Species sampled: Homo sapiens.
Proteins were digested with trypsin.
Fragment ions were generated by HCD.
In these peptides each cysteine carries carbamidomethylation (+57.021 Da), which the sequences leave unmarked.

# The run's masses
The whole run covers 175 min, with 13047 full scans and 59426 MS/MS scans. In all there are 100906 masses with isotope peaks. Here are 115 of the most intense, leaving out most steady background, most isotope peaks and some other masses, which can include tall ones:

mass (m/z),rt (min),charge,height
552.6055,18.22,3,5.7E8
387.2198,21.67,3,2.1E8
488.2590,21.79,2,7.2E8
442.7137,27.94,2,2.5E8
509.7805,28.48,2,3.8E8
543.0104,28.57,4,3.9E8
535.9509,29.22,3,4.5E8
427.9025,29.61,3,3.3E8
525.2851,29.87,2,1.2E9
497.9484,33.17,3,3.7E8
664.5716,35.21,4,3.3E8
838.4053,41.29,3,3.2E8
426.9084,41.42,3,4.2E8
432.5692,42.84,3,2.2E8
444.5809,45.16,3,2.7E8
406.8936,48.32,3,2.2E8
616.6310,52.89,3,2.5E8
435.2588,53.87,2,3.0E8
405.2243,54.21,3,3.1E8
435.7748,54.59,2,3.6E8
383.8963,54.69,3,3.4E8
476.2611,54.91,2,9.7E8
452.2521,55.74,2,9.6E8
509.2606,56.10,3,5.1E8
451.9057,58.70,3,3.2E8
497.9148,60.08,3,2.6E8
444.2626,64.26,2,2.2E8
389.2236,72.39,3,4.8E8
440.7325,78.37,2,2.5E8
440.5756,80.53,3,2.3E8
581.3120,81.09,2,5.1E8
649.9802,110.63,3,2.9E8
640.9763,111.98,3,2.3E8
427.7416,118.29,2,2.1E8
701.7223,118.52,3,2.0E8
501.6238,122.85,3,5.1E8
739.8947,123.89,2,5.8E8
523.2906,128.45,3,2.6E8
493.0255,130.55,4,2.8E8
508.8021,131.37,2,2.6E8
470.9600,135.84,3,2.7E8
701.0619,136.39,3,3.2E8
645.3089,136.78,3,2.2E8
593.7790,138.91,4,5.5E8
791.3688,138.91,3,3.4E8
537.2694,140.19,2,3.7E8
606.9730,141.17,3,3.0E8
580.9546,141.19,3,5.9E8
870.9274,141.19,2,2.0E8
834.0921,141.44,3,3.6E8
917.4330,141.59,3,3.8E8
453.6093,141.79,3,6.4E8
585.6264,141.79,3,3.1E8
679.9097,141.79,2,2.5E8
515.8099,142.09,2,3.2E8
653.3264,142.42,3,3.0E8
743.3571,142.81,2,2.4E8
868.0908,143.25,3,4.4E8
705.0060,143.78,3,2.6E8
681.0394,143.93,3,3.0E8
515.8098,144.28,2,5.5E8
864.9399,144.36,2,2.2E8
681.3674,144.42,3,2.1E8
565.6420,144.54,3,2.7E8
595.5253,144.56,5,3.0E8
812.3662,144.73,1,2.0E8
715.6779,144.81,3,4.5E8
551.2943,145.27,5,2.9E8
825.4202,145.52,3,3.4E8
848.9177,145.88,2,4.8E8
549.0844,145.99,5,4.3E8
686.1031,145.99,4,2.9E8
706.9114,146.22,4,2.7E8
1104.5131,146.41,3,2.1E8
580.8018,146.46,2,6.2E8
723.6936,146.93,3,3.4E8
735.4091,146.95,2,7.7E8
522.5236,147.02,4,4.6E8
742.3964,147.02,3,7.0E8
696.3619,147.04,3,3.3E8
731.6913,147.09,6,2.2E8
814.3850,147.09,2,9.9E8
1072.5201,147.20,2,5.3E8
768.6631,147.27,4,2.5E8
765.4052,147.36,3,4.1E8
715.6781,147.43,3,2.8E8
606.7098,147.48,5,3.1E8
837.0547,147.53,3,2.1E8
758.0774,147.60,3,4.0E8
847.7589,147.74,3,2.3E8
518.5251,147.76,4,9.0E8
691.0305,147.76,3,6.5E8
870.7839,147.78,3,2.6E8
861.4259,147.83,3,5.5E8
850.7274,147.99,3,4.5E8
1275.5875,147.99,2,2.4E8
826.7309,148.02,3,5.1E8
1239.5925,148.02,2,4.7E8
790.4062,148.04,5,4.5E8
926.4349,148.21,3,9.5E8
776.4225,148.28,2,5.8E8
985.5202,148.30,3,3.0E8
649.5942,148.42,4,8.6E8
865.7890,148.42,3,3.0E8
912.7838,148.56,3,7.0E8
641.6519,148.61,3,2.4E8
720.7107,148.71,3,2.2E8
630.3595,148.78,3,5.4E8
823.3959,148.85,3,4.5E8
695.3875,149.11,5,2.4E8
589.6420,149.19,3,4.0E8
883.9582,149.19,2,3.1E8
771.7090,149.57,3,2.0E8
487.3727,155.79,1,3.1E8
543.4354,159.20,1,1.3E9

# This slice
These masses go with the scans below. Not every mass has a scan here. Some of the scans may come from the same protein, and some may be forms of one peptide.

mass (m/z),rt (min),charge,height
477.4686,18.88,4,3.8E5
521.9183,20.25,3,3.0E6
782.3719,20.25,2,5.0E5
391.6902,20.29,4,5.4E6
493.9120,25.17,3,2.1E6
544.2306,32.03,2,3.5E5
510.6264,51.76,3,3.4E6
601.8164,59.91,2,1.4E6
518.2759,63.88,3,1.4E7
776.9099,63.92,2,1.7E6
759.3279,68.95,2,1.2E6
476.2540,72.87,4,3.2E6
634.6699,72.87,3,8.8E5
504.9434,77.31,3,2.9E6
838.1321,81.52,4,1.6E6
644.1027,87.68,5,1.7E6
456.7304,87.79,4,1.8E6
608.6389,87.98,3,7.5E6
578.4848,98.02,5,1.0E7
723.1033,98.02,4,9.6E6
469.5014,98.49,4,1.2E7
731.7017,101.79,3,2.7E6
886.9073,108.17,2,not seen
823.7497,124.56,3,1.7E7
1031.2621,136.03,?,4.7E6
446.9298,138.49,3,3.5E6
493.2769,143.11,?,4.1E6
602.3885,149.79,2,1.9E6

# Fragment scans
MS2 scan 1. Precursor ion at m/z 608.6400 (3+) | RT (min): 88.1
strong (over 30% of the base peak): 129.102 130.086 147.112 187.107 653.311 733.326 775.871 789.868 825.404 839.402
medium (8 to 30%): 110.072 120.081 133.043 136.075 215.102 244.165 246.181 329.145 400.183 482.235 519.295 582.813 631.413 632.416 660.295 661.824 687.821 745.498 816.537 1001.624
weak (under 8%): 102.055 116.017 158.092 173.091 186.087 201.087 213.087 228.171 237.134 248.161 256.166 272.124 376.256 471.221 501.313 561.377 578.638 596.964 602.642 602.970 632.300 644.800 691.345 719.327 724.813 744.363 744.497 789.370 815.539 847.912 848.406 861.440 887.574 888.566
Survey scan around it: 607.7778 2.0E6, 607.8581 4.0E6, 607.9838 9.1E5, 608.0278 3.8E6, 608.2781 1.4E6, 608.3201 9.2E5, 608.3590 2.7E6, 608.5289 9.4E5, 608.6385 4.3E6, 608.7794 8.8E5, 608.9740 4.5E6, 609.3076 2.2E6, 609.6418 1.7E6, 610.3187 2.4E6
Best hit: SGTEREFRGLGDCLVK
How sure: 90%
From: ADP/ATP translocase 3 (SLC25A6, P12236)
Peak assignments:
147.112 y1
246.181 y2
519.295 y4
691.345 y6
861.440 y8
582.813 y10(2+)
660.295 b6
482.235 b8(2+)
653.311 b12(2+)
733.326 b13(2+)
789.868 b14(2+)
839.402 b15(2+)
129.102 y1-18
130.086 y1-17
228.171 y2-18
644.800 b12-17(2+)
724.813 b13-17(2+)
632.300 a6
602.970 prec-17(3+)
102.055 imm. E
120.081 imm. F
133.043 imm. C(cam)
Likely interfering peptide: DVNAAIAAIKTK [z=2] - b2 215.102, y2 248.161, b3 329.145, y3 376.256, b4 400.183, b5 471.221, y6 631.413, y7 744.497, y8 815.539

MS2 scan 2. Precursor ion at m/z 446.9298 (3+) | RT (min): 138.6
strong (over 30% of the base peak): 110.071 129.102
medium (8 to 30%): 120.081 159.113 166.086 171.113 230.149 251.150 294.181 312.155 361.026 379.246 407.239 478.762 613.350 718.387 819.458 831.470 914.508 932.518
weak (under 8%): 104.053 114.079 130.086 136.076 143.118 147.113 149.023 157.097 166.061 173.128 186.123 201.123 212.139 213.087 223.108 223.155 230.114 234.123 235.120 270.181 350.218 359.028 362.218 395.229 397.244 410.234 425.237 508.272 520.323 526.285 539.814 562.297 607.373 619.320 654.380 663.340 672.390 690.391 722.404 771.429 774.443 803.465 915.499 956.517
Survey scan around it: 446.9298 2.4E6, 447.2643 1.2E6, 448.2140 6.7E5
Best hit: LGVLHPDVITKF
How sure: 99%
From: Phenylalanine--tRNA ligase beta subunit (FARSB, Q9NSD9)
Peak assignments:
166.086 y1
294.181 y2
395.229 y3
722.404 y6
819.458 y7
410.234 y7(2+)
956.517 y8
478.762 y8(2+)
613.350 y11(2+)
171.113 b2
270.181 b3
520.323 b5
831.470 b8
143.118 a2
312.155 int PDV
350.218 int VLH
407.239 int GVLH
425.237 int PDVI
526.285 int PDVIT
654.380 int PDVITK
110.071 imm. H
120.081 imm. F

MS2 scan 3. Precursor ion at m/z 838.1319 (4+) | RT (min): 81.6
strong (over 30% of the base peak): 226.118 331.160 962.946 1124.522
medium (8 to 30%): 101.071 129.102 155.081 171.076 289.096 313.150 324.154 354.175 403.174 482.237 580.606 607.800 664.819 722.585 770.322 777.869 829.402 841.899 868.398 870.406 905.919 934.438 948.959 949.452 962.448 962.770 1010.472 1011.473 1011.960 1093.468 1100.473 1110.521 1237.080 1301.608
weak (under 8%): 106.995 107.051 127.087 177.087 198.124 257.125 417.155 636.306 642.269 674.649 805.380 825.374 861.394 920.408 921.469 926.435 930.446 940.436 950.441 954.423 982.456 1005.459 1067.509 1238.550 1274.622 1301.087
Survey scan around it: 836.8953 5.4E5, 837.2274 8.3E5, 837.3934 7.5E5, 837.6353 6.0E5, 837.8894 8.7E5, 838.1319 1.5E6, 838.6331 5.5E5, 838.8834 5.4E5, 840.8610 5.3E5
Best hit: RMDEQRVDLAGGPEQGAGGPPEPQQQCQPGAS as its M+2 isotope
How sure: 95%
From: G-protein-signaling modulator 1 (GPSM1, Q86YR5)
Peak assignments:
177.087 y2
331.160 y4
1100.473 y10
403.174 b3
607.800 b10(2+)
636.306 b11(2+)
664.819 b12(2+)
777.869 b14(2+)
841.899 b15(2+)
870.406 b16(2+)
580.606 b16(3+)
905.919 b17(2+)
934.438 b18(2+)
962.946 b19(2+)
1011.473 b20(2+)
674.649 b20(3+)
1124.522 b22(2+)
1237.080 b24(2+)
1301.087 b25(2+)
313.150 y4-18
642.269 b5-18
861.394 b16-18(2+)
954.423 b19-17(2+)
127.087 int GP-28
155.081 int GP
198.124 int PQ-28
226.118 int PQ
257.125 int QQ
289.096 int QC
324.154 int PPE
354.175 int PQQ
417.155 int QQC
482.237 int PQQQ
770.322 int PQQQCQ
101.071 imm. Q

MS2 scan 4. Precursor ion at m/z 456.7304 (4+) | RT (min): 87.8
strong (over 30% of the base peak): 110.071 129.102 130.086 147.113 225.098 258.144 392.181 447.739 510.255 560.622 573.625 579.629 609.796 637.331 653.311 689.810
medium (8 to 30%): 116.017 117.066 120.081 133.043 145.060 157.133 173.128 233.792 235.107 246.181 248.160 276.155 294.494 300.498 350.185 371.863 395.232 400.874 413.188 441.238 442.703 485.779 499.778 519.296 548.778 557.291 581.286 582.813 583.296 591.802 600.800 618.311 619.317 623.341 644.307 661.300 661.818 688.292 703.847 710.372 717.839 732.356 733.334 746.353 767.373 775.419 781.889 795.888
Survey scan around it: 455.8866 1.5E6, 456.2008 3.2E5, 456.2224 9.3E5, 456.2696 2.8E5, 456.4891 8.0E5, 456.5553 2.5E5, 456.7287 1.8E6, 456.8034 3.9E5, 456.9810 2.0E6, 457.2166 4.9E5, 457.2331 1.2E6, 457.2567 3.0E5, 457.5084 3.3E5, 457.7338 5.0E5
The same neutral mass as scan 1, in a different charge state and at about the same time. Shared peaks include that scan's b12(2+), b13(2+), y1, y2, y4 and y10(2+).
Best hit: SGTEREFRGLGDCLVK
How sure: 90%
From: ADP/ATP translocase 3 (SLC25A6, P12236)
Peak assignments:
147.113 y1
246.181 y2
519.296 y4
582.813 y10(2+)
560.622 y14(3+)
579.629 y15(3+)
145.060 b2
653.311 b12(2+)
733.334 b13(2+)
129.102 y1-18
130.086 y1-17
644.307 b12-18(2+)
117.066 a2
120.081 imm. F
133.043 imm. C(cam)

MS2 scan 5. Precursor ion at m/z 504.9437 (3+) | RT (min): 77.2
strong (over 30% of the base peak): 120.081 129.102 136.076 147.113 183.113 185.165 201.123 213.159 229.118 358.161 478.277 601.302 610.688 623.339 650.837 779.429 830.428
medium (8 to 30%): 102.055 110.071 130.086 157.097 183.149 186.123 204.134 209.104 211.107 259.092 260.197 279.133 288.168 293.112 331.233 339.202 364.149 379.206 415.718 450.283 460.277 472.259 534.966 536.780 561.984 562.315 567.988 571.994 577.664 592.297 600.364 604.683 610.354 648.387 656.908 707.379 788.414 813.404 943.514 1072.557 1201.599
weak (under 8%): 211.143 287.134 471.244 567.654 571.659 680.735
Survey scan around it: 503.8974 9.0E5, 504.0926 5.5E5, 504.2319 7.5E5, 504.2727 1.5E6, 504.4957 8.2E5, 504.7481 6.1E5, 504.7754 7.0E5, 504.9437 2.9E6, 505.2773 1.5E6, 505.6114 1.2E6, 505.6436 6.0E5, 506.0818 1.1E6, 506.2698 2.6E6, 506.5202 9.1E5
Best hit: VLVEEIPRNQMGK
How sure: 99%
From: Malonate--CoA ligase ACSF3, mitochondrial (ACSF3, Q4G176)
Peak assignments:
147.113 y1
204.134 y2
830.428 y7
415.718 y7(2+)
943.514 y8
472.259 y8(2+)
1072.557 y9
536.780 y9(2+)
1201.599 y10
601.302 y10(2+)
650.837 y11(2+)
707.379 y12(2+)
213.159 b2
129.102 y1-18
130.086 y1-17
186.123 y2-18
813.404 y7-17
592.297 y10-18(2+)
185.165 a2
358.161 int VEE
471.244 int LVEE
102.055 imm. E

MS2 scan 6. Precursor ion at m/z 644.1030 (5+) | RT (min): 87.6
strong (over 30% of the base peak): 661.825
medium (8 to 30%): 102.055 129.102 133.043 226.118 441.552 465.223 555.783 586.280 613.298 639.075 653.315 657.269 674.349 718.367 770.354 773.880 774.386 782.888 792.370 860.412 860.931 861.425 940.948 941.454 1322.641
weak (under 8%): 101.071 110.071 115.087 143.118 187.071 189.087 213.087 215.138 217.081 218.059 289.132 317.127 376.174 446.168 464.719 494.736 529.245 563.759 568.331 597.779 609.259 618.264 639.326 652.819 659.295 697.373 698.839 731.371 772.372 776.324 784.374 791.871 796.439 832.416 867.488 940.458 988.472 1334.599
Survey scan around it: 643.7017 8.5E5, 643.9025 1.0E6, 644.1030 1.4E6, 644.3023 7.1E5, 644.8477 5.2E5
Best hit: SESRTIGEQCSVCGVELPDNEAVEQHRK as its M+2 isotope
How sure: 99%
From: Zinc finger and BTB domain-containing protein 16 (ZBTB16, Q05516)
Peak assignments:
568.331 y4
697.373 y5
796.439 y6
867.488 y7
555.783 y9(2+)
613.298 y10(2+)
1322.641 y11
661.825 y11(2+)
441.552 y11(3+)
718.367 y12(2+)
782.888 y13(2+)
832.416 y14(2+)
860.931 y15(2+)
940.948 y16(2+)
217.081 b2
674.349 b6
731.371 b7
860.412 b8
988.472 b9
494.736 b9(2+)
618.264 b11(2+)
1334.599 b12
776.324 b14(2+)
129.102 y1-18
652.819 y11-18(2+)
653.315 y11-17(2+)
773.880 y13-18(2+)
609.259 b11-18(2+)
659.295 b12-17(2+)
189.087 a2
187.071 int GE
213.087 int PD
215.138 int TI
218.059 int CG
317.127 int VCG
446.168 int CGVE
101.071 imm. Q
102.055 imm. E
110.071 imm. H
133.043 imm. C(cam)
774.386 y13-18(2+) iso1
861.425 y15(2+) iso1
941.454 y16(2+) iso1

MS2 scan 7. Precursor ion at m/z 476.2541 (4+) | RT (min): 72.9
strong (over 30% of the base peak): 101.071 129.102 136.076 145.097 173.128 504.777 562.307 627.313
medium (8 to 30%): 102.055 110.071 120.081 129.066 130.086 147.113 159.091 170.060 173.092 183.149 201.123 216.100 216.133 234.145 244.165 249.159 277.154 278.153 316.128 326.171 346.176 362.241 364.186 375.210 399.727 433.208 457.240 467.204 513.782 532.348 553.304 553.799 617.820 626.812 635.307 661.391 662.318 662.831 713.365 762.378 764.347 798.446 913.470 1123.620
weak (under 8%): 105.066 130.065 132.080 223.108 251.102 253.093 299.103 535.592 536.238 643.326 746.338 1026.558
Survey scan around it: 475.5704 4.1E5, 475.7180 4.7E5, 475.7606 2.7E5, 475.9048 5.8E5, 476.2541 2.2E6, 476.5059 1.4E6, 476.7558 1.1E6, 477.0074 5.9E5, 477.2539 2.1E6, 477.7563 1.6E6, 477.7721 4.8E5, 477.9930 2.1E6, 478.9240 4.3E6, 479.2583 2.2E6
Best hit: IYSLSSQPIDHEGIKSK
How sure: 99%
From: Phosphofurin acidic cluster sorting protein 1 (PACS1, Q6VY07)
Peak assignments:
147.113 y1
234.145 y2
362.241 y3
532.348 y5
661.391 y6
798.446 y7
399.727 y7(2+)
913.470 y8
457.240 y8(2+)
1026.558 y9
513.782 y9(2+)
1123.620 y10
562.307 y10(2+)
375.210 y10(3+)
713.365 y13(2+)
277.154 b2
364.186 b3
129.102 y1-18
130.086 y1-17
216.133 y2-18
504.777 y9-18(2+)
553.304 y10-18(2+)
553.799 y10-17(2+)
617.820 y11-17(2+)
346.176 b3-18
249.159 a2
173.128 int SL-28
201.123 int SL
216.100 int SQ
223.108 int YS-28
251.102 int YS
253.093 int DH
326.171 int PID
101.071 imm. Q
102.055 imm. E
110.071 imm. H
136.076 imm. Y

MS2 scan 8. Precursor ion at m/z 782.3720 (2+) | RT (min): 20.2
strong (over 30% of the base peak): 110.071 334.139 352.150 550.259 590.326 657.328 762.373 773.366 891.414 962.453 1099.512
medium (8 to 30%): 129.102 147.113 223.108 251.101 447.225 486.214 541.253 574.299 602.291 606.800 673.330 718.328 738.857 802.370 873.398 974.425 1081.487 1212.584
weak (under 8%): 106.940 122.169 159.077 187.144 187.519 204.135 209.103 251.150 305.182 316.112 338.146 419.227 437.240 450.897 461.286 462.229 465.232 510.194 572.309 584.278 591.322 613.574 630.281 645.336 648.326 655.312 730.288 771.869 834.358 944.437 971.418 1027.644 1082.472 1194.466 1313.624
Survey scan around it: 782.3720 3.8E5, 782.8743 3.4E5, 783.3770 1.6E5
Best hit: SYTIHAEGDERGTK
How sure: 99%
From: Malonate--CoA ligase ACSF3, mitochondrial (ACSF3, Q4G176)
Peak assignments:
147.113 y1
305.182 y3
461.286 y4
590.326 y5
762.373 y7
891.414 y8
962.453 y9
1099.512 y10
550.259 y10(2+)
1212.584 y11
606.800 y11(2+)
1313.624 y12
657.328 y12(2+)
738.857 y13(2+)
251.101 b2
352.150 b3
465.232 b4
602.291 b5
673.330 b6
802.370 b7
974.425 b9
630.281 b11(2+)
129.102 y1-18
572.309 y5-18
873.398 y8-18
944.437 y9-18
1081.487 y10-18
1082.472 y10-17
541.253 y10-18(2+)
648.326 y12-18(2+)
334.139 b3-18
447.225 b4-18
584.278 b5-18
655.312 b6-18
223.108 a2
437.240 a4
574.299 a5
645.336 a6
773.366 prec-18(2+)
159.077 int GT
209.103 int HA
251.150 int IH
338.146 int HAE
110.071 imm. H

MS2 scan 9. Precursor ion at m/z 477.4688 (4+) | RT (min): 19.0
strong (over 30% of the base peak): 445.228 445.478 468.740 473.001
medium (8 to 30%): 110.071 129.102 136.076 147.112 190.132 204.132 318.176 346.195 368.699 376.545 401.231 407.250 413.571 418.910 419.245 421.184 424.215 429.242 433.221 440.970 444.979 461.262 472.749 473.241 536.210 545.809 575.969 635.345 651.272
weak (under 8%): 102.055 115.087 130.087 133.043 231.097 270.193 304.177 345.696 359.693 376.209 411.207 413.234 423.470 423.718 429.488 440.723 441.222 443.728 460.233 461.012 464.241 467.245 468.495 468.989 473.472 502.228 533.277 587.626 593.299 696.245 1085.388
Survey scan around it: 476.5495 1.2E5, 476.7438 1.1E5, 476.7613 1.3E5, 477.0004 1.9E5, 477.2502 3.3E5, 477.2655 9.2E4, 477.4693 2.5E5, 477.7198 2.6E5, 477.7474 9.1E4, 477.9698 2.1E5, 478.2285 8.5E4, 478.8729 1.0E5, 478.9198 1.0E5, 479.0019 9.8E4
Best hit: RIHTGEKPYECN(+0.98)GCGK
How sure: 90%
From: Zinc finger and BTB domain-containing protein 16 (ZBTB16, Q05516)
Peak assignments:
147.112 y1
204.132 y2
421.184 y4
536.210 y5
696.245 y6
1085.388 y9
270.193 b2
407.250 b3
129.102 y1-18
130.087 y1-17
533.277 b9-17(2+)
102.055 imm. E
110.071 imm. H
133.043 imm. C(cam)
136.076 imm. Y

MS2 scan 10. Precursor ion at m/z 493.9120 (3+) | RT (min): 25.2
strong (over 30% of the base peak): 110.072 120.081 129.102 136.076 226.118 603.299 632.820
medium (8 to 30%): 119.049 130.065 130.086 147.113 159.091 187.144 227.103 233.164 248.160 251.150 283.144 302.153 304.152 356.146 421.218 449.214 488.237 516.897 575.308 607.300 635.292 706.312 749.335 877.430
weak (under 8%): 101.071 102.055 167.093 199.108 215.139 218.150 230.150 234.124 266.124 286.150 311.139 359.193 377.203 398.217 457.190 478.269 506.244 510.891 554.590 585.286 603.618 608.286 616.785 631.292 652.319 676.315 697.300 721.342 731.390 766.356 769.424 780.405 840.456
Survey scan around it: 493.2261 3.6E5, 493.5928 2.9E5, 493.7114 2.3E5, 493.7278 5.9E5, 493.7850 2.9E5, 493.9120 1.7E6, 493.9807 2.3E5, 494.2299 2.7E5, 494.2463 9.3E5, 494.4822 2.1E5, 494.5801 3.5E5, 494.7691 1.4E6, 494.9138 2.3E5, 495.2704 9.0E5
Best hit: REYWNKPEETK
How sure: 99%
From: Malonate--CoA ligase ACSF3, mitochondrial (ACSF3, Q4G176)
Peak assignments:
147.113 y1
248.160 y2
377.203 y3
506.244 y4
603.299 y5
302.153 y5(2+)
731.390 y6
286.150 b2
449.214 b3
635.292 b4
749.335 b5
877.430 b6
616.785 b9(2+)
129.102 y1-18
130.086 y1-17
230.150 y2-18
359.193 y3-18
585.286 y5-18
421.218 a3
607.300 a4
721.342 a5
488.237 prec-17(3+)
199.108 int PE-28
227.103 int PE
356.146 int PEE
457.190 int PEET
102.055 imm. E
136.076 imm. Y
159.091 imm. W

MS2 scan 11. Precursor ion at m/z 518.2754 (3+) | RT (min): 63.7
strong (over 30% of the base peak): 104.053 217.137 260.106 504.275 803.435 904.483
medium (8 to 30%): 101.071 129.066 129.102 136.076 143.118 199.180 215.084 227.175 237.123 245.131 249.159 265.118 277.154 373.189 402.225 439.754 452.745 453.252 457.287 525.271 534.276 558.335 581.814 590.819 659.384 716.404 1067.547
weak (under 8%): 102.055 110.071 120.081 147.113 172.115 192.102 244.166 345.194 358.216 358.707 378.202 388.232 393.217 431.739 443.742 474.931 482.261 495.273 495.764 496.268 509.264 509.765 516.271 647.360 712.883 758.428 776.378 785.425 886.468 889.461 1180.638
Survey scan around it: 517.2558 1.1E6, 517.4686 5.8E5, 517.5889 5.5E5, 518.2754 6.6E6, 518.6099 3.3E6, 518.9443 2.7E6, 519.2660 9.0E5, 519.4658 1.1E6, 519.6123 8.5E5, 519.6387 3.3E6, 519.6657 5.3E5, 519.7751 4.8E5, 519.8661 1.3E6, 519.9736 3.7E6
Best hit: GAMIIYTSGTTGRPK
How sure: 99%
From: Malonate--CoA ligase ACSF3, mitochondrial (ACSF3, Q4G176)
Peak assignments:
147.113 y1
244.166 y2
457.287 y4
558.335 y5
659.384 y6
716.404 y7
358.707 y7(2+)
803.435 y8
402.225 y8(2+)
904.483 y9
452.745 y9(2+)
1067.547 y10
534.276 y10(2+)
1180.638 y11
590.819 y11(2+)
647.360 y12(2+)
712.883 y13(2+)
129.066 b2
260.106 b3
373.189 b4
129.102 y1-18
785.425 y8-18
393.217 y8-18(2+)
886.468 y9-18
443.742 y9-18(2+)
525.271 y10-18(2+)
581.814 y11-18(2+)
101.071 a2
345.194 a4
199.180 int II-28
217.137 int MI-28
227.175 int II
237.123 int YT-28
245.131 int MI
249.159 int IY-28
265.118 int YT
277.154 int IY
358.216 int MII
378.202 int IYT
104.053 imm. M
136.076 imm. Y

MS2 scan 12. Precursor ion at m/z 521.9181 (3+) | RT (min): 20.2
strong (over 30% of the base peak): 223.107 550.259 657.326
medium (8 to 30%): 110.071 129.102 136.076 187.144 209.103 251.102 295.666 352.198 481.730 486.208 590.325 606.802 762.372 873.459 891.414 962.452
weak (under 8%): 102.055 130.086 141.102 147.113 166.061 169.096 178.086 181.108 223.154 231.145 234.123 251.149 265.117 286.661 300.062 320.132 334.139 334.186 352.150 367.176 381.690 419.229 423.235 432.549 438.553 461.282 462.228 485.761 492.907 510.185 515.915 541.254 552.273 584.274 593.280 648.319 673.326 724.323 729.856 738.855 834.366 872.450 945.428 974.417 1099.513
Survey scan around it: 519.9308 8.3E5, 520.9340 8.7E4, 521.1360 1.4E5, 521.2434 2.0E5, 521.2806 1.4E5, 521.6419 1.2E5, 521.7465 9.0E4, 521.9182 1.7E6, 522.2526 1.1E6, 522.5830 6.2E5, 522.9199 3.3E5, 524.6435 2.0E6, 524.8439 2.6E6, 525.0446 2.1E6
Same neutral mass as scan 8, at another charge and at about the same time. Recurring here: scan 8's y7, y8, y9, y10, y10(2+), y11(2+), y12(2+) and y13(2+).
Best hit: SYTIHAEGDERGTK
How sure: 99%
From: Malonate--CoA ligase ACSF3, mitochondrial (ACSF3, Q4G176)
Peak assignments:
147.113 y1
461.282 y4
231.145 y4(2+)
590.325 y5
295.666 y5(2+)
762.372 y7
381.690 y7(2+)
891.414 y8
962.452 y9
481.730 y9(2+)
1099.513 y10
550.259 y10(2+)
606.802 y11(2+)
657.326 y12(2+)
438.553 y12(3+)
738.855 y13(2+)
492.907 y13(3+)
251.102 b2
352.150 b3
673.326 b6
974.417 b9
129.102 y1-18
130.086 y1-17
286.661 y5-18(2+)
945.428 y9-17
541.254 y10-18(2+)
648.319 y12-18(2+)
729.856 y13-18(2+)
334.139 b3-18
223.107 a2
515.915 prec-18(3+)
181.108 int HA-28
209.103 int HA
223.154 int IH-28
251.149 int IH
265.117 int YT
334.186 int TIH-18
352.198 int TIH
423.235 int TIHA
102.055 imm. E
110.071 imm. H
136.076 imm. Y

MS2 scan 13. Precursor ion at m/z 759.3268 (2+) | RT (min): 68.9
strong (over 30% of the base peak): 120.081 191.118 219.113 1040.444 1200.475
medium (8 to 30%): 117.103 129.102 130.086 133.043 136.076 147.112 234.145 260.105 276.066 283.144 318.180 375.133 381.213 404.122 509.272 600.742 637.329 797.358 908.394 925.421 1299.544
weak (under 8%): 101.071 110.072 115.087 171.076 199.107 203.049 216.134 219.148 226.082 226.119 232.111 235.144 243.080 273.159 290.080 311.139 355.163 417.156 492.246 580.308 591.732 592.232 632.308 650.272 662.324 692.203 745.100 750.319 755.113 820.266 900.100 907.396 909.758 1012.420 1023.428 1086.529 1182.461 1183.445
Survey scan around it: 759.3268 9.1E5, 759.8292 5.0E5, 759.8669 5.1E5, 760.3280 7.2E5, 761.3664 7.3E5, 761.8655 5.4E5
Best hit: AFVCDQCGAQFSK
How sure: 99%
From: Zinc finger and BTB domain-containing protein 16 (ZBTB16, Q05516)
Peak assignments:
147.112 y1
234.145 y2
381.213 y3
509.272 y4
580.308 y5
637.329 y6
797.358 y7
925.421 y8
1040.444 y9
1200.475 y10
600.742 y10(2+)
1299.544 y11
650.272 y11(2+)
219.113 b2
318.180 b3
129.102 y1-18
130.086 y1-17
216.134 y2-18
492.246 y4-17
908.394 y8-17
1182.461 y10-18
1183.445 y10-17
591.732 y10-18(2+)
592.232 y10-17(2+)
191.118 a2
750.319 prec-18(2+)
232.111 int VC-28
260.105 int VC
276.066 int CD
375.133 int VCD
404.122 int CDQ
417.156 int QCGA
101.071 imm. Q
120.081 imm. F
133.043 imm. C(cam)

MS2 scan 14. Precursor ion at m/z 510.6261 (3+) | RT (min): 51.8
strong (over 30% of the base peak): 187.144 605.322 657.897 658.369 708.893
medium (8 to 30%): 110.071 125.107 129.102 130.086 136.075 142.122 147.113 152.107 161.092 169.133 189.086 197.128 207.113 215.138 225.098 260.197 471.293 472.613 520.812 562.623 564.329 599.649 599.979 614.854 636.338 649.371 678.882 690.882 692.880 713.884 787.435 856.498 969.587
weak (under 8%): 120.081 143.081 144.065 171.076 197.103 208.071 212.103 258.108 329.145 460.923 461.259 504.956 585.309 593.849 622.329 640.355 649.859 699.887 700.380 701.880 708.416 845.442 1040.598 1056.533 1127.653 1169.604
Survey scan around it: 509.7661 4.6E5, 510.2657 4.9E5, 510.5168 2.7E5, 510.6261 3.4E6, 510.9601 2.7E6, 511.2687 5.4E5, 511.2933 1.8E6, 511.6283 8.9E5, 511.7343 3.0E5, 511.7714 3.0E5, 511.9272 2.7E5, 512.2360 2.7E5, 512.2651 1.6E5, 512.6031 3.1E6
Best hit: LTSTSAITRQPNIK
How sure: 99%
From: Phosphofurin acidic cluster sorting protein 1 (PACS1, Q6VY07)
Peak assignments:
147.113 y1
260.197 y2
471.293 y4
856.498 y7
969.587 y8
520.812 y9(2+)
1127.653 y10
564.329 y10(2+)
614.854 y11(2+)
658.369 y12(2+)
708.893 y13(2+)
215.138 b2
129.102 y1-18
130.086 y1-17
649.859 y12-17(2+)
699.887 y13-18(2+)
700.380 y13-17(2+)
197.128 b2-18
187.144 a2
161.092 int TS-28
171.076 int TS-18
189.086 int TS
212.103 int PN

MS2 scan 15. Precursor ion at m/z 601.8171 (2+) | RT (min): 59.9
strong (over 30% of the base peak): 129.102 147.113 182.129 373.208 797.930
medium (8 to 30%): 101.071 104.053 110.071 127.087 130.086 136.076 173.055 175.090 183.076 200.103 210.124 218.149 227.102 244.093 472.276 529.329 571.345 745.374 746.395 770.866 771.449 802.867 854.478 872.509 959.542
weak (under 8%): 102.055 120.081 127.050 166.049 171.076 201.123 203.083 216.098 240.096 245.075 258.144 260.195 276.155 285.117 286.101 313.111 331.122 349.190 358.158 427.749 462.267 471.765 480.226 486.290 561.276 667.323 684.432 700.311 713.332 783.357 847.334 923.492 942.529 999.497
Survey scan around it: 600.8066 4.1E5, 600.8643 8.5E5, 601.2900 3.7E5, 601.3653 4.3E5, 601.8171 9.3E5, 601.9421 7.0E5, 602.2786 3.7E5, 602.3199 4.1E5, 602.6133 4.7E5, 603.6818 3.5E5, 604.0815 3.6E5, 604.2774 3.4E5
Best hit: GDASTSLVVPEK
How sure: 99%
From: Phosphofurin acidic cluster sorting protein 1 (PACS1, Q6VY07)
Peak assignments:
147.113 y1
276.155 y2
373.208 y3
472.276 y4
571.345 y5
684.432 y6
872.509 y8
959.542 y9
173.055 b2
244.093 b3
331.122 b4
129.102 y1-18
130.086 y1-17
258.144 y2-18
427.749 y8-18(2+)
471.765 y9-17(2+)
313.111 b4-18
216.098 a3
102.055 imm. E

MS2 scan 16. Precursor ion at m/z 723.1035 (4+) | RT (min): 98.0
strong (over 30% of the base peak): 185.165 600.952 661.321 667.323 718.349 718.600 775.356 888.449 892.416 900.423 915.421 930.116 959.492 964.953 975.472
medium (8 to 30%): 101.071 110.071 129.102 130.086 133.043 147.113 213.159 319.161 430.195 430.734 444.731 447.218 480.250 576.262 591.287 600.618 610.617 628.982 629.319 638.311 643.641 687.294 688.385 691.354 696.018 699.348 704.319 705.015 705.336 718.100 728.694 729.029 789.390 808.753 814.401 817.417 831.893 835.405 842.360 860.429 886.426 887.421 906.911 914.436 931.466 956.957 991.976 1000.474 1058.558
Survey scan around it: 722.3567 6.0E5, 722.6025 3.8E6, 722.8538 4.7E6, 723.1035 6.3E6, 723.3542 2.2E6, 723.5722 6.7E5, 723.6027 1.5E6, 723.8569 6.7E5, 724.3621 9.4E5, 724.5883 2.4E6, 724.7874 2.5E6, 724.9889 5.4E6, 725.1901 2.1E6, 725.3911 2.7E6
Best hit: VLGRFDEAAVCCQRHLSIAQEQGDK as its M+2 isotope
How sure: 99%
From: G-protein-signaling modulator 1 (GPSM1, Q86YR5)
Peak assignments:
147.113 y1
319.161 y3
447.218 y4
576.262 y5
704.319 y6
775.356 y7
975.472 y9
835.405 y14(2+)
915.421 y15(2+)
610.617 y15(3+)
964.953 y16(2+)
643.641 y16(3+)
892.416 y23(3+)
930.116 y24(3+)
213.159 b2
817.417 b7
888.449 b8
444.731 b8(2+)
959.492 b9
480.250 b9(2+)
1058.558 b10
831.893 b14(2+)
900.423 b15(2+)
600.618 b15(3+)
956.957 b16(2+)
638.311 b16(3+)
1000.474 b17(2+)
667.323 b17(3+)
705.015 b18(3+)
728.694 b19(3+)
814.401 b21(3+)
914.436 b24(3+)
129.102 y1-18
130.086 y1-17
430.195 y4-17
687.294 y6-17
906.911 y15-17(2+)
991.976 b17-17(2+)
185.165 a2
718.100 prec-18(4+)
718.349 prec-17(4+)
101.071 imm. Q
110.071 imm. H
133.043 imm. C(cam)
600.952 b15(3+) iso1
718.600 prec-17(4+) iso1
729.029 b19(3+) iso1

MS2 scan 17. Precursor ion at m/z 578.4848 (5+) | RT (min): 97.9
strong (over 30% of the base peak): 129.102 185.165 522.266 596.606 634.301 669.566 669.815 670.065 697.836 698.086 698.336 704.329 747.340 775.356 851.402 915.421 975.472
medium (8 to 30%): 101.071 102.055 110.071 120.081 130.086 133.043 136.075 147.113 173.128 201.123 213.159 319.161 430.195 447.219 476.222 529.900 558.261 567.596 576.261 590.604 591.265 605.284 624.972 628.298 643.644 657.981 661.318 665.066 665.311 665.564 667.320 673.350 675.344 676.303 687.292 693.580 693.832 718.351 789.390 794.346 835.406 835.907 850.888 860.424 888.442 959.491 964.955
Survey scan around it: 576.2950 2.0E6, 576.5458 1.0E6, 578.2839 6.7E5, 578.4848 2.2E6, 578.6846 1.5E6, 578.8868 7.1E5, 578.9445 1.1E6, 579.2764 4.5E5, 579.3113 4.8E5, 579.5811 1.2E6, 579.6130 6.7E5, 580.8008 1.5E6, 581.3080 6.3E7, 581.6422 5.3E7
Best hit: VLGRFDEAAVCCQRHLSIAQEQGDK as its M+1 isotope
How sure: 99%
From: G-protein-signaling modulator 1 (GPSM1, Q86YR5)
Peak assignments:
147.113 y1
319.161 y3
447.219 y4
576.261 y5
775.356 y7
975.472 y9
835.406 y14(2+)
915.421 y15(2+)
964.955 y16(2+)
643.644 y16(3+)
213.159 b2
959.491 b9
667.320 b17(3+)
129.102 y1-18
130.086 y1-17
430.195 y4-17
687.292 y6-17
185.165 a2
476.222 int GRFD
101.071 imm. Q
102.055 imm. E
110.071 imm. H
120.081 imm. F
133.043 imm. C(cam)
835.907 y14(2+) iso1

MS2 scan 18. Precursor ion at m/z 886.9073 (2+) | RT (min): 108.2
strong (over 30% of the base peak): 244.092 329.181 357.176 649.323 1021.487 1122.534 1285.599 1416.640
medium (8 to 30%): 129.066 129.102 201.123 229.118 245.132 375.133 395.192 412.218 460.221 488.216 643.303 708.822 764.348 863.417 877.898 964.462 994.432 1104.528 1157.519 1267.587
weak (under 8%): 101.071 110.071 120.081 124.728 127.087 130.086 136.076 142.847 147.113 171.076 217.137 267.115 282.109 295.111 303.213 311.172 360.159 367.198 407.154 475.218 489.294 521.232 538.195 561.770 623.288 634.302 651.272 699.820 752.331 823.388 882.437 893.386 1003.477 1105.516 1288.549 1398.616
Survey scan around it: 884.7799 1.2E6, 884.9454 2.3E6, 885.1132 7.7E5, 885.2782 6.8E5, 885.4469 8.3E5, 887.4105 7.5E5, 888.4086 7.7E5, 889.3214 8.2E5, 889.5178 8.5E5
Best hit: GADIMYTGTVDCWRK
How sure: 99%
From: ADP/ATP translocase 3 (SLC25A6, P12236) (or a close relative)
Peak assignments:
147.113 y1
303.213 y2
489.294 y3
649.323 y4
764.348 y5
863.417 y6
964.462 y7
1021.487 y8
1122.534 y9
561.770 y9(2+)
1285.599 y10
643.303 y10(2+)
1416.640 y11
708.822 y11(2+)
129.066 b2
244.092 b3
357.176 b4
488.216 b5
752.331 b7
129.102 y1-18
130.086 y1-17
1003.477 y8-18
1104.528 y9-18
1105.516 y9-17
1267.587 y10-18
634.302 y10-18(2+)
1398.616 y11-18
699.820 y11-18(2+)
101.071 a2
329.181 a4
460.221 a5
877.898 prec-18(2+)
201.123 int TV
217.137 int IM-28
229.118 int DI
245.132 int IM
267.115 int MY-28
295.111 int MY
360.159 int DIM
375.133 int VDC
136.076 imm. Y

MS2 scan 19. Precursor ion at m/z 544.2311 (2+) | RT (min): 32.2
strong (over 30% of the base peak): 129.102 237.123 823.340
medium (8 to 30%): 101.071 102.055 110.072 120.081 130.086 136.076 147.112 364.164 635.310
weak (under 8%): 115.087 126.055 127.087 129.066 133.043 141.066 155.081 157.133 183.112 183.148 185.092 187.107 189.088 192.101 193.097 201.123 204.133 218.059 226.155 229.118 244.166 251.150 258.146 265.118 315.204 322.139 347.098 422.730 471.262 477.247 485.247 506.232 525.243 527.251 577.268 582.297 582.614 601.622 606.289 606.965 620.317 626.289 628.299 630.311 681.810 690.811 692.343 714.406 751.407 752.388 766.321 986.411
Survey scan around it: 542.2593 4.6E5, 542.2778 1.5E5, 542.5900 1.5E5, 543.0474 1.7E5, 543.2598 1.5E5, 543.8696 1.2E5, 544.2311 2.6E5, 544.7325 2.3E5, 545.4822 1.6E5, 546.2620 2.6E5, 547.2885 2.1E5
Best hit: TYGCELCGK
How sure: 99%
From: Zinc finger and BTB domain-containing protein 16 (ZBTB16, Q05516)
Peak assignments:
147.112 y1
204.133 y2
364.164 y3
477.247 y4
606.289 y5
766.321 y6
823.340 y7
986.411 y8
265.118 b2
322.139 b3
129.102 y1-18
130.086 y1-17
187.107 y2-17
237.123 a2
218.059 int GC
102.055 imm. E
133.043 imm. C(cam)
136.076 imm. Y

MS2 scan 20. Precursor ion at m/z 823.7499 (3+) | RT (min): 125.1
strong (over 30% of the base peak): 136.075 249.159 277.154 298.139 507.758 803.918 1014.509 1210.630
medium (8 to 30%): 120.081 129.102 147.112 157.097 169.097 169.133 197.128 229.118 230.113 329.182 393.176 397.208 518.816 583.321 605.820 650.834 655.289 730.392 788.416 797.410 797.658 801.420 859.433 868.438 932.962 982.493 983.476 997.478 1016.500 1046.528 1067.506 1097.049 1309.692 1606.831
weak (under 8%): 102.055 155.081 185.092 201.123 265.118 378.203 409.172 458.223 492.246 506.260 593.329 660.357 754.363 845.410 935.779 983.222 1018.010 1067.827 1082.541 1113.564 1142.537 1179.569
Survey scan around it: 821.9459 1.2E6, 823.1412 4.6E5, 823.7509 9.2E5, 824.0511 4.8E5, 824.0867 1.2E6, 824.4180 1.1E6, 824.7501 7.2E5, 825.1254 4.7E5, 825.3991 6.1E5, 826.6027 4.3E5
Best hit: IYTGAVEEPAEVPVPEQGWRNK
How sure: 99%
From: Malonate--CoA ligase ACSF3, mitochondrial (ACSF3, Q4G176)
Peak assignments:
147.112 y1
660.357 y5
788.416 y6
1014.509 y8
507.758 y8(2+)
1210.630 y10
605.820 y10(2+)
1309.692 y11
1606.831 y14
803.918 y14(2+)
868.438 y15(2+)
932.962 y16(2+)
982.493 y17(2+)
1018.010 y18(2+)
1046.528 y19(2+)
1097.049 y20(2+)
277.154 b2
378.203 b3
506.260 b5
129.102 y1-18
997.478 y8-17
859.433 y15-18(2+)
845.410 b8-18
1142.537 b11-18
249.159 a2
169.097 int PA
169.133 int VP-28
197.128 int VP
201.123 int VE-28
229.118 int VE
230.113 int TGA
265.118 int YT
298.139 int EPA
329.182 int TGAV
393.176 int YTGA
397.208 int PAEV
593.329 int PAEVPV
754.363 int PEQGWR
102.055 imm. E
136.075 imm. Y

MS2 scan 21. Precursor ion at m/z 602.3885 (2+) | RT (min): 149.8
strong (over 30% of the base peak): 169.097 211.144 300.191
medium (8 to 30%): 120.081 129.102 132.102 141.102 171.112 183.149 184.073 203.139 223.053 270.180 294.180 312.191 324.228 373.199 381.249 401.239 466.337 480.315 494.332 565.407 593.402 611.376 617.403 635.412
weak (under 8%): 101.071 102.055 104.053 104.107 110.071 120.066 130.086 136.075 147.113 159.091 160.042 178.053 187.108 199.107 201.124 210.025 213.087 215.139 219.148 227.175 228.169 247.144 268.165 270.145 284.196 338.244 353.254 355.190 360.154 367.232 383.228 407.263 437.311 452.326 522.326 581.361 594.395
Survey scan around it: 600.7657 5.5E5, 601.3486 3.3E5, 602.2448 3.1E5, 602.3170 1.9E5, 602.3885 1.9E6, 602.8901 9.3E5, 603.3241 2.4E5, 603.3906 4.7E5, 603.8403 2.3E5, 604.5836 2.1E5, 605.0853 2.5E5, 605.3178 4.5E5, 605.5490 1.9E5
Best hit: LGVPLLPLTPAI
How sure: 99%
From: Malonate--CoA ligase ACSF3, mitochondrial (ACSF3, Q4G176)
Peak assignments:
132.102 y1
203.139 y2
300.191 y3
401.239 y4
611.376 y6
171.112 b2
270.180 b3
367.232 b4
480.315 b5
593.402 b6
383.228 y4-18
452.326 a5
565.407 a6
270.145 int TPA
294.180 int PLT-18
312.191 int PLT
324.228 int PLL
437.311 int LLPL
635.412 int PLLPLT

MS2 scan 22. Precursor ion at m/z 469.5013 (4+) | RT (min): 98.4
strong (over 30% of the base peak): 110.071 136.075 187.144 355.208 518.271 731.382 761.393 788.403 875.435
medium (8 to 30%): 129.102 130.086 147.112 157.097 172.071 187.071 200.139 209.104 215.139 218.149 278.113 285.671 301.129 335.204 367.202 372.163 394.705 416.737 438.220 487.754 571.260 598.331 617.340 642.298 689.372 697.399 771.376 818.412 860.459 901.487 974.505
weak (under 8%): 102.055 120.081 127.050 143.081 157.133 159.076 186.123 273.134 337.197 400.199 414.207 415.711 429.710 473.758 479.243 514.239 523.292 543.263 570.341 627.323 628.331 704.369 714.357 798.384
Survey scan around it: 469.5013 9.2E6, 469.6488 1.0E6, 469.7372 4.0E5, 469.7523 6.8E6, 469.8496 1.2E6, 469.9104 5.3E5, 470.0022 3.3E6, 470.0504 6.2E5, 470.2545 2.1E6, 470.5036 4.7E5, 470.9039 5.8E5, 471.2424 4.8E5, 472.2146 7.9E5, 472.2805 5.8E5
Best hit: VGEARALYNIGNVYHAK
How sure: 50%
Other candidates: VGEARALYNLGNVYHAK (50%)
These differ only by I and L, which have the same mass.
From: G-protein-signaling modulator 1 (GPSM1, Q86YR5) (or a close relative)
Peak assignments (first sequence):
147.112 y1
218.149 y2
355.208 y3
518.271 y4
617.340 y5
731.382 y6
788.403 y7
394.705 y7(2+)
901.487 y8
157.097 b2
697.399 b7
860.459 b8
974.505 b9
487.754 b9(2+)
130.086 y1-17
200.139 y2-18
337.197 y3-18
714.357 y6-17
771.376 y7-17
479.243 b9-17(2+)
129.102 a2
159.076 int GE-28
172.071 int GN
187.071 int GE
209.104 int HA
273.134 int YH-28
278.113 int YN
301.129 int YH
372.163 int YHA
400.199 int VYH
414.207 int GEAR
514.239 int NVYH
102.055 imm. E
110.071 imm. H
136.075 imm. Y

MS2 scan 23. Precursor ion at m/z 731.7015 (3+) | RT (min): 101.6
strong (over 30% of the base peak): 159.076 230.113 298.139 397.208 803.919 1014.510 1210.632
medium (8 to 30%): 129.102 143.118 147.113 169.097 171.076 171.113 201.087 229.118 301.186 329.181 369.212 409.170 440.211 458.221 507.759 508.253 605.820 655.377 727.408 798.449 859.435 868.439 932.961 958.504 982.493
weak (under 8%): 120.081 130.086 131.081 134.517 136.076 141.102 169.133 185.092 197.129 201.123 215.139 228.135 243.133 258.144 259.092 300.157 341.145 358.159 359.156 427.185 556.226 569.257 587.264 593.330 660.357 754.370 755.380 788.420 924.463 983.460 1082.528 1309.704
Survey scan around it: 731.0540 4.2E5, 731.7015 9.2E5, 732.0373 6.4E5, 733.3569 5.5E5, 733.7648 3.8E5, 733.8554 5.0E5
Compared with scan 20, the neutral mass is about 276.15 Da lighter. The peaks in common include that scan's y8(2+), y10, y10(2+), y11, y14(2+), y15(2+), y16(2+) and y17(2+). Shifted by that mass: scan 20's b5 to 230.113 (b3 here).
Best hit: TGAVEEPAEVPVPEQGWRNK
How sure: 99%
From: Malonate--CoA ligase ACSF3, mitochondrial (ACSF3, Q4G176)
Peak assignments:
147.113 y1
131.081 y2(2+)
660.357 y5
788.420 y6
1014.510 y8
507.759 y8(2+)
1210.632 y10
605.820 y10(2+)
1309.704 y11
803.919 y14(2+)
868.439 y15(2+)
932.961 y16(2+)
982.493 y17(2+)
159.076 b2
230.113 b3
329.181 b4
458.221 b5
587.264 b6
983.460 b10
129.102 y1-18
130.086 y1-17
859.435 y15-18(2+)
440.211 b5-18
569.257 b6-18
301.186 a4
141.102 int PA-28
143.118 int AV-28
169.097 int PA
169.133 int VP-28
171.113 int AV
197.129 int VP
201.087 int AE
201.123 int VE-28
228.135 int GAV
229.118 int VE
259.092 int EE
298.139 int EPA
300.157 int AVE
358.159 int VEE
397.208 int PAEV
427.185 int EEPA
593.330 int PAEVPV

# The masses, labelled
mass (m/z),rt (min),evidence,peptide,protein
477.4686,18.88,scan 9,RIHTGEKPYECN(+0.98)GCGK,ZBTB16
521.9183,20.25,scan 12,SYTIHAEGDERGTK,ACSF3
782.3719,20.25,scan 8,SYTIHAEGDERGTK,ACSF3
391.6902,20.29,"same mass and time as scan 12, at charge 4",SYTIHAEGDERGTK,ACSF3
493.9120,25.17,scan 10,REYWNKPEETK,ACSF3
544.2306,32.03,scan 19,TYGCELCGK,ZBTB16
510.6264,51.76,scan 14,LTSTSAITRQPNIK,PACS1
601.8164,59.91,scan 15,GDASTSLVVPEK,PACS1
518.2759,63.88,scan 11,GAMIIYTSGTTGRPK,ACSF3
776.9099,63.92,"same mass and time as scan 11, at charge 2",GAMIIYTSGTTGRPK,ACSF3
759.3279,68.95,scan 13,AFVCDQCGAQFSK,ZBTB16
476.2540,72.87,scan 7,IYSLSSQPIDHEGIKSK,PACS1
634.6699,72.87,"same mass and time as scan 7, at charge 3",IYSLSSQPIDHEGIKSK,PACS1
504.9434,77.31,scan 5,VLVEEIPRNQMGK,ACSF3
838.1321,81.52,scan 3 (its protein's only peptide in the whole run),RMDEQRVDLAGGPEQGAGGPPEPQQQCQPGAS as its M+2 isotope,GPSM1 (rests on one peptide)
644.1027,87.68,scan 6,SESRTIGEQCSVCGVELPDNEAVEQHRK as its M+2 isotope,ZBTB16
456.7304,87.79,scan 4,SGTEREFRGLGDCLVK,SLC25A6
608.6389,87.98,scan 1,SGTEREFRGLGDCLVK,SLC25A6
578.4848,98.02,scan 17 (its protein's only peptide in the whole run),VLGRFDEAAVCCQRHLSIAQEQGDK as its M+1 isotope,GPSM1 (rests on one peptide)
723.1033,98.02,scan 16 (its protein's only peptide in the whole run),VLGRFDEAAVCCQRHLSIAQEQGDK as its M+2 isotope,GPSM1 (rests on one peptide)
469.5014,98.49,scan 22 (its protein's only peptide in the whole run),VGEARALYNIGNVYHAK (I or L uncertain),GPSM1 (or a close relative) (rests on one peptide)
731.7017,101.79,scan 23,TGAVEEPAEVPVPEQGWRNK,ACSF3
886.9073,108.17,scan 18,GADIMYTGTVDCWRK,SLC25A6 (or a close relative)
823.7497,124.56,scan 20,IYTGAVEEPAEVPVPEQGWRNK,ACSF3
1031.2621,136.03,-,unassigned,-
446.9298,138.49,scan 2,LGVLHPDVITKF,FARSB
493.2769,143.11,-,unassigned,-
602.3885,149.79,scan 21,LGVPLLPLTPAI,ACSF3

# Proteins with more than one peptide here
- Scans 1, 4 and 18: 2 peptides of ADP/ATP translocase 3 (SLC25A6, P12236). These scans cover residues 148-163 and 246-260 of its 298 residues. 1 of the peptides could also come from a close relative.
- Scans 3, 16, 17 and 22: 3 peptides of G-protein-signaling modulator 1 (GPSM1, Q86YR5). These scans cover residues 118-159 and 644-675 of its 675 residues. 1 of the peptides could also come from a close relative.
- Scans 5, 8, 10, 11, 12, 20, 21 and 23: 7 peptides of Malonate--CoA ligase ACSF3, mitochondrial (ACSF3, Q4G176). These scans cover residues 163-210, 400-413, 434-444 and 551-563 of its 576 residues.
- Scans 6, 9, 13 and 19: 4 peptides of Zinc finger and BTB domain-containing protein 16 (ZBTB16, Q05516). These scans cover residues 397-424, 431-439, 460-472 and 566-581 of its 673 residues.
- Scans 7, 14 and 15: 3 peptides of Phosphofurin acidic cluster sorting protein 1 (PACS1, Q6VY07). These scans cover residues 250-266, 318-331 and 467-478 of its 963 residues.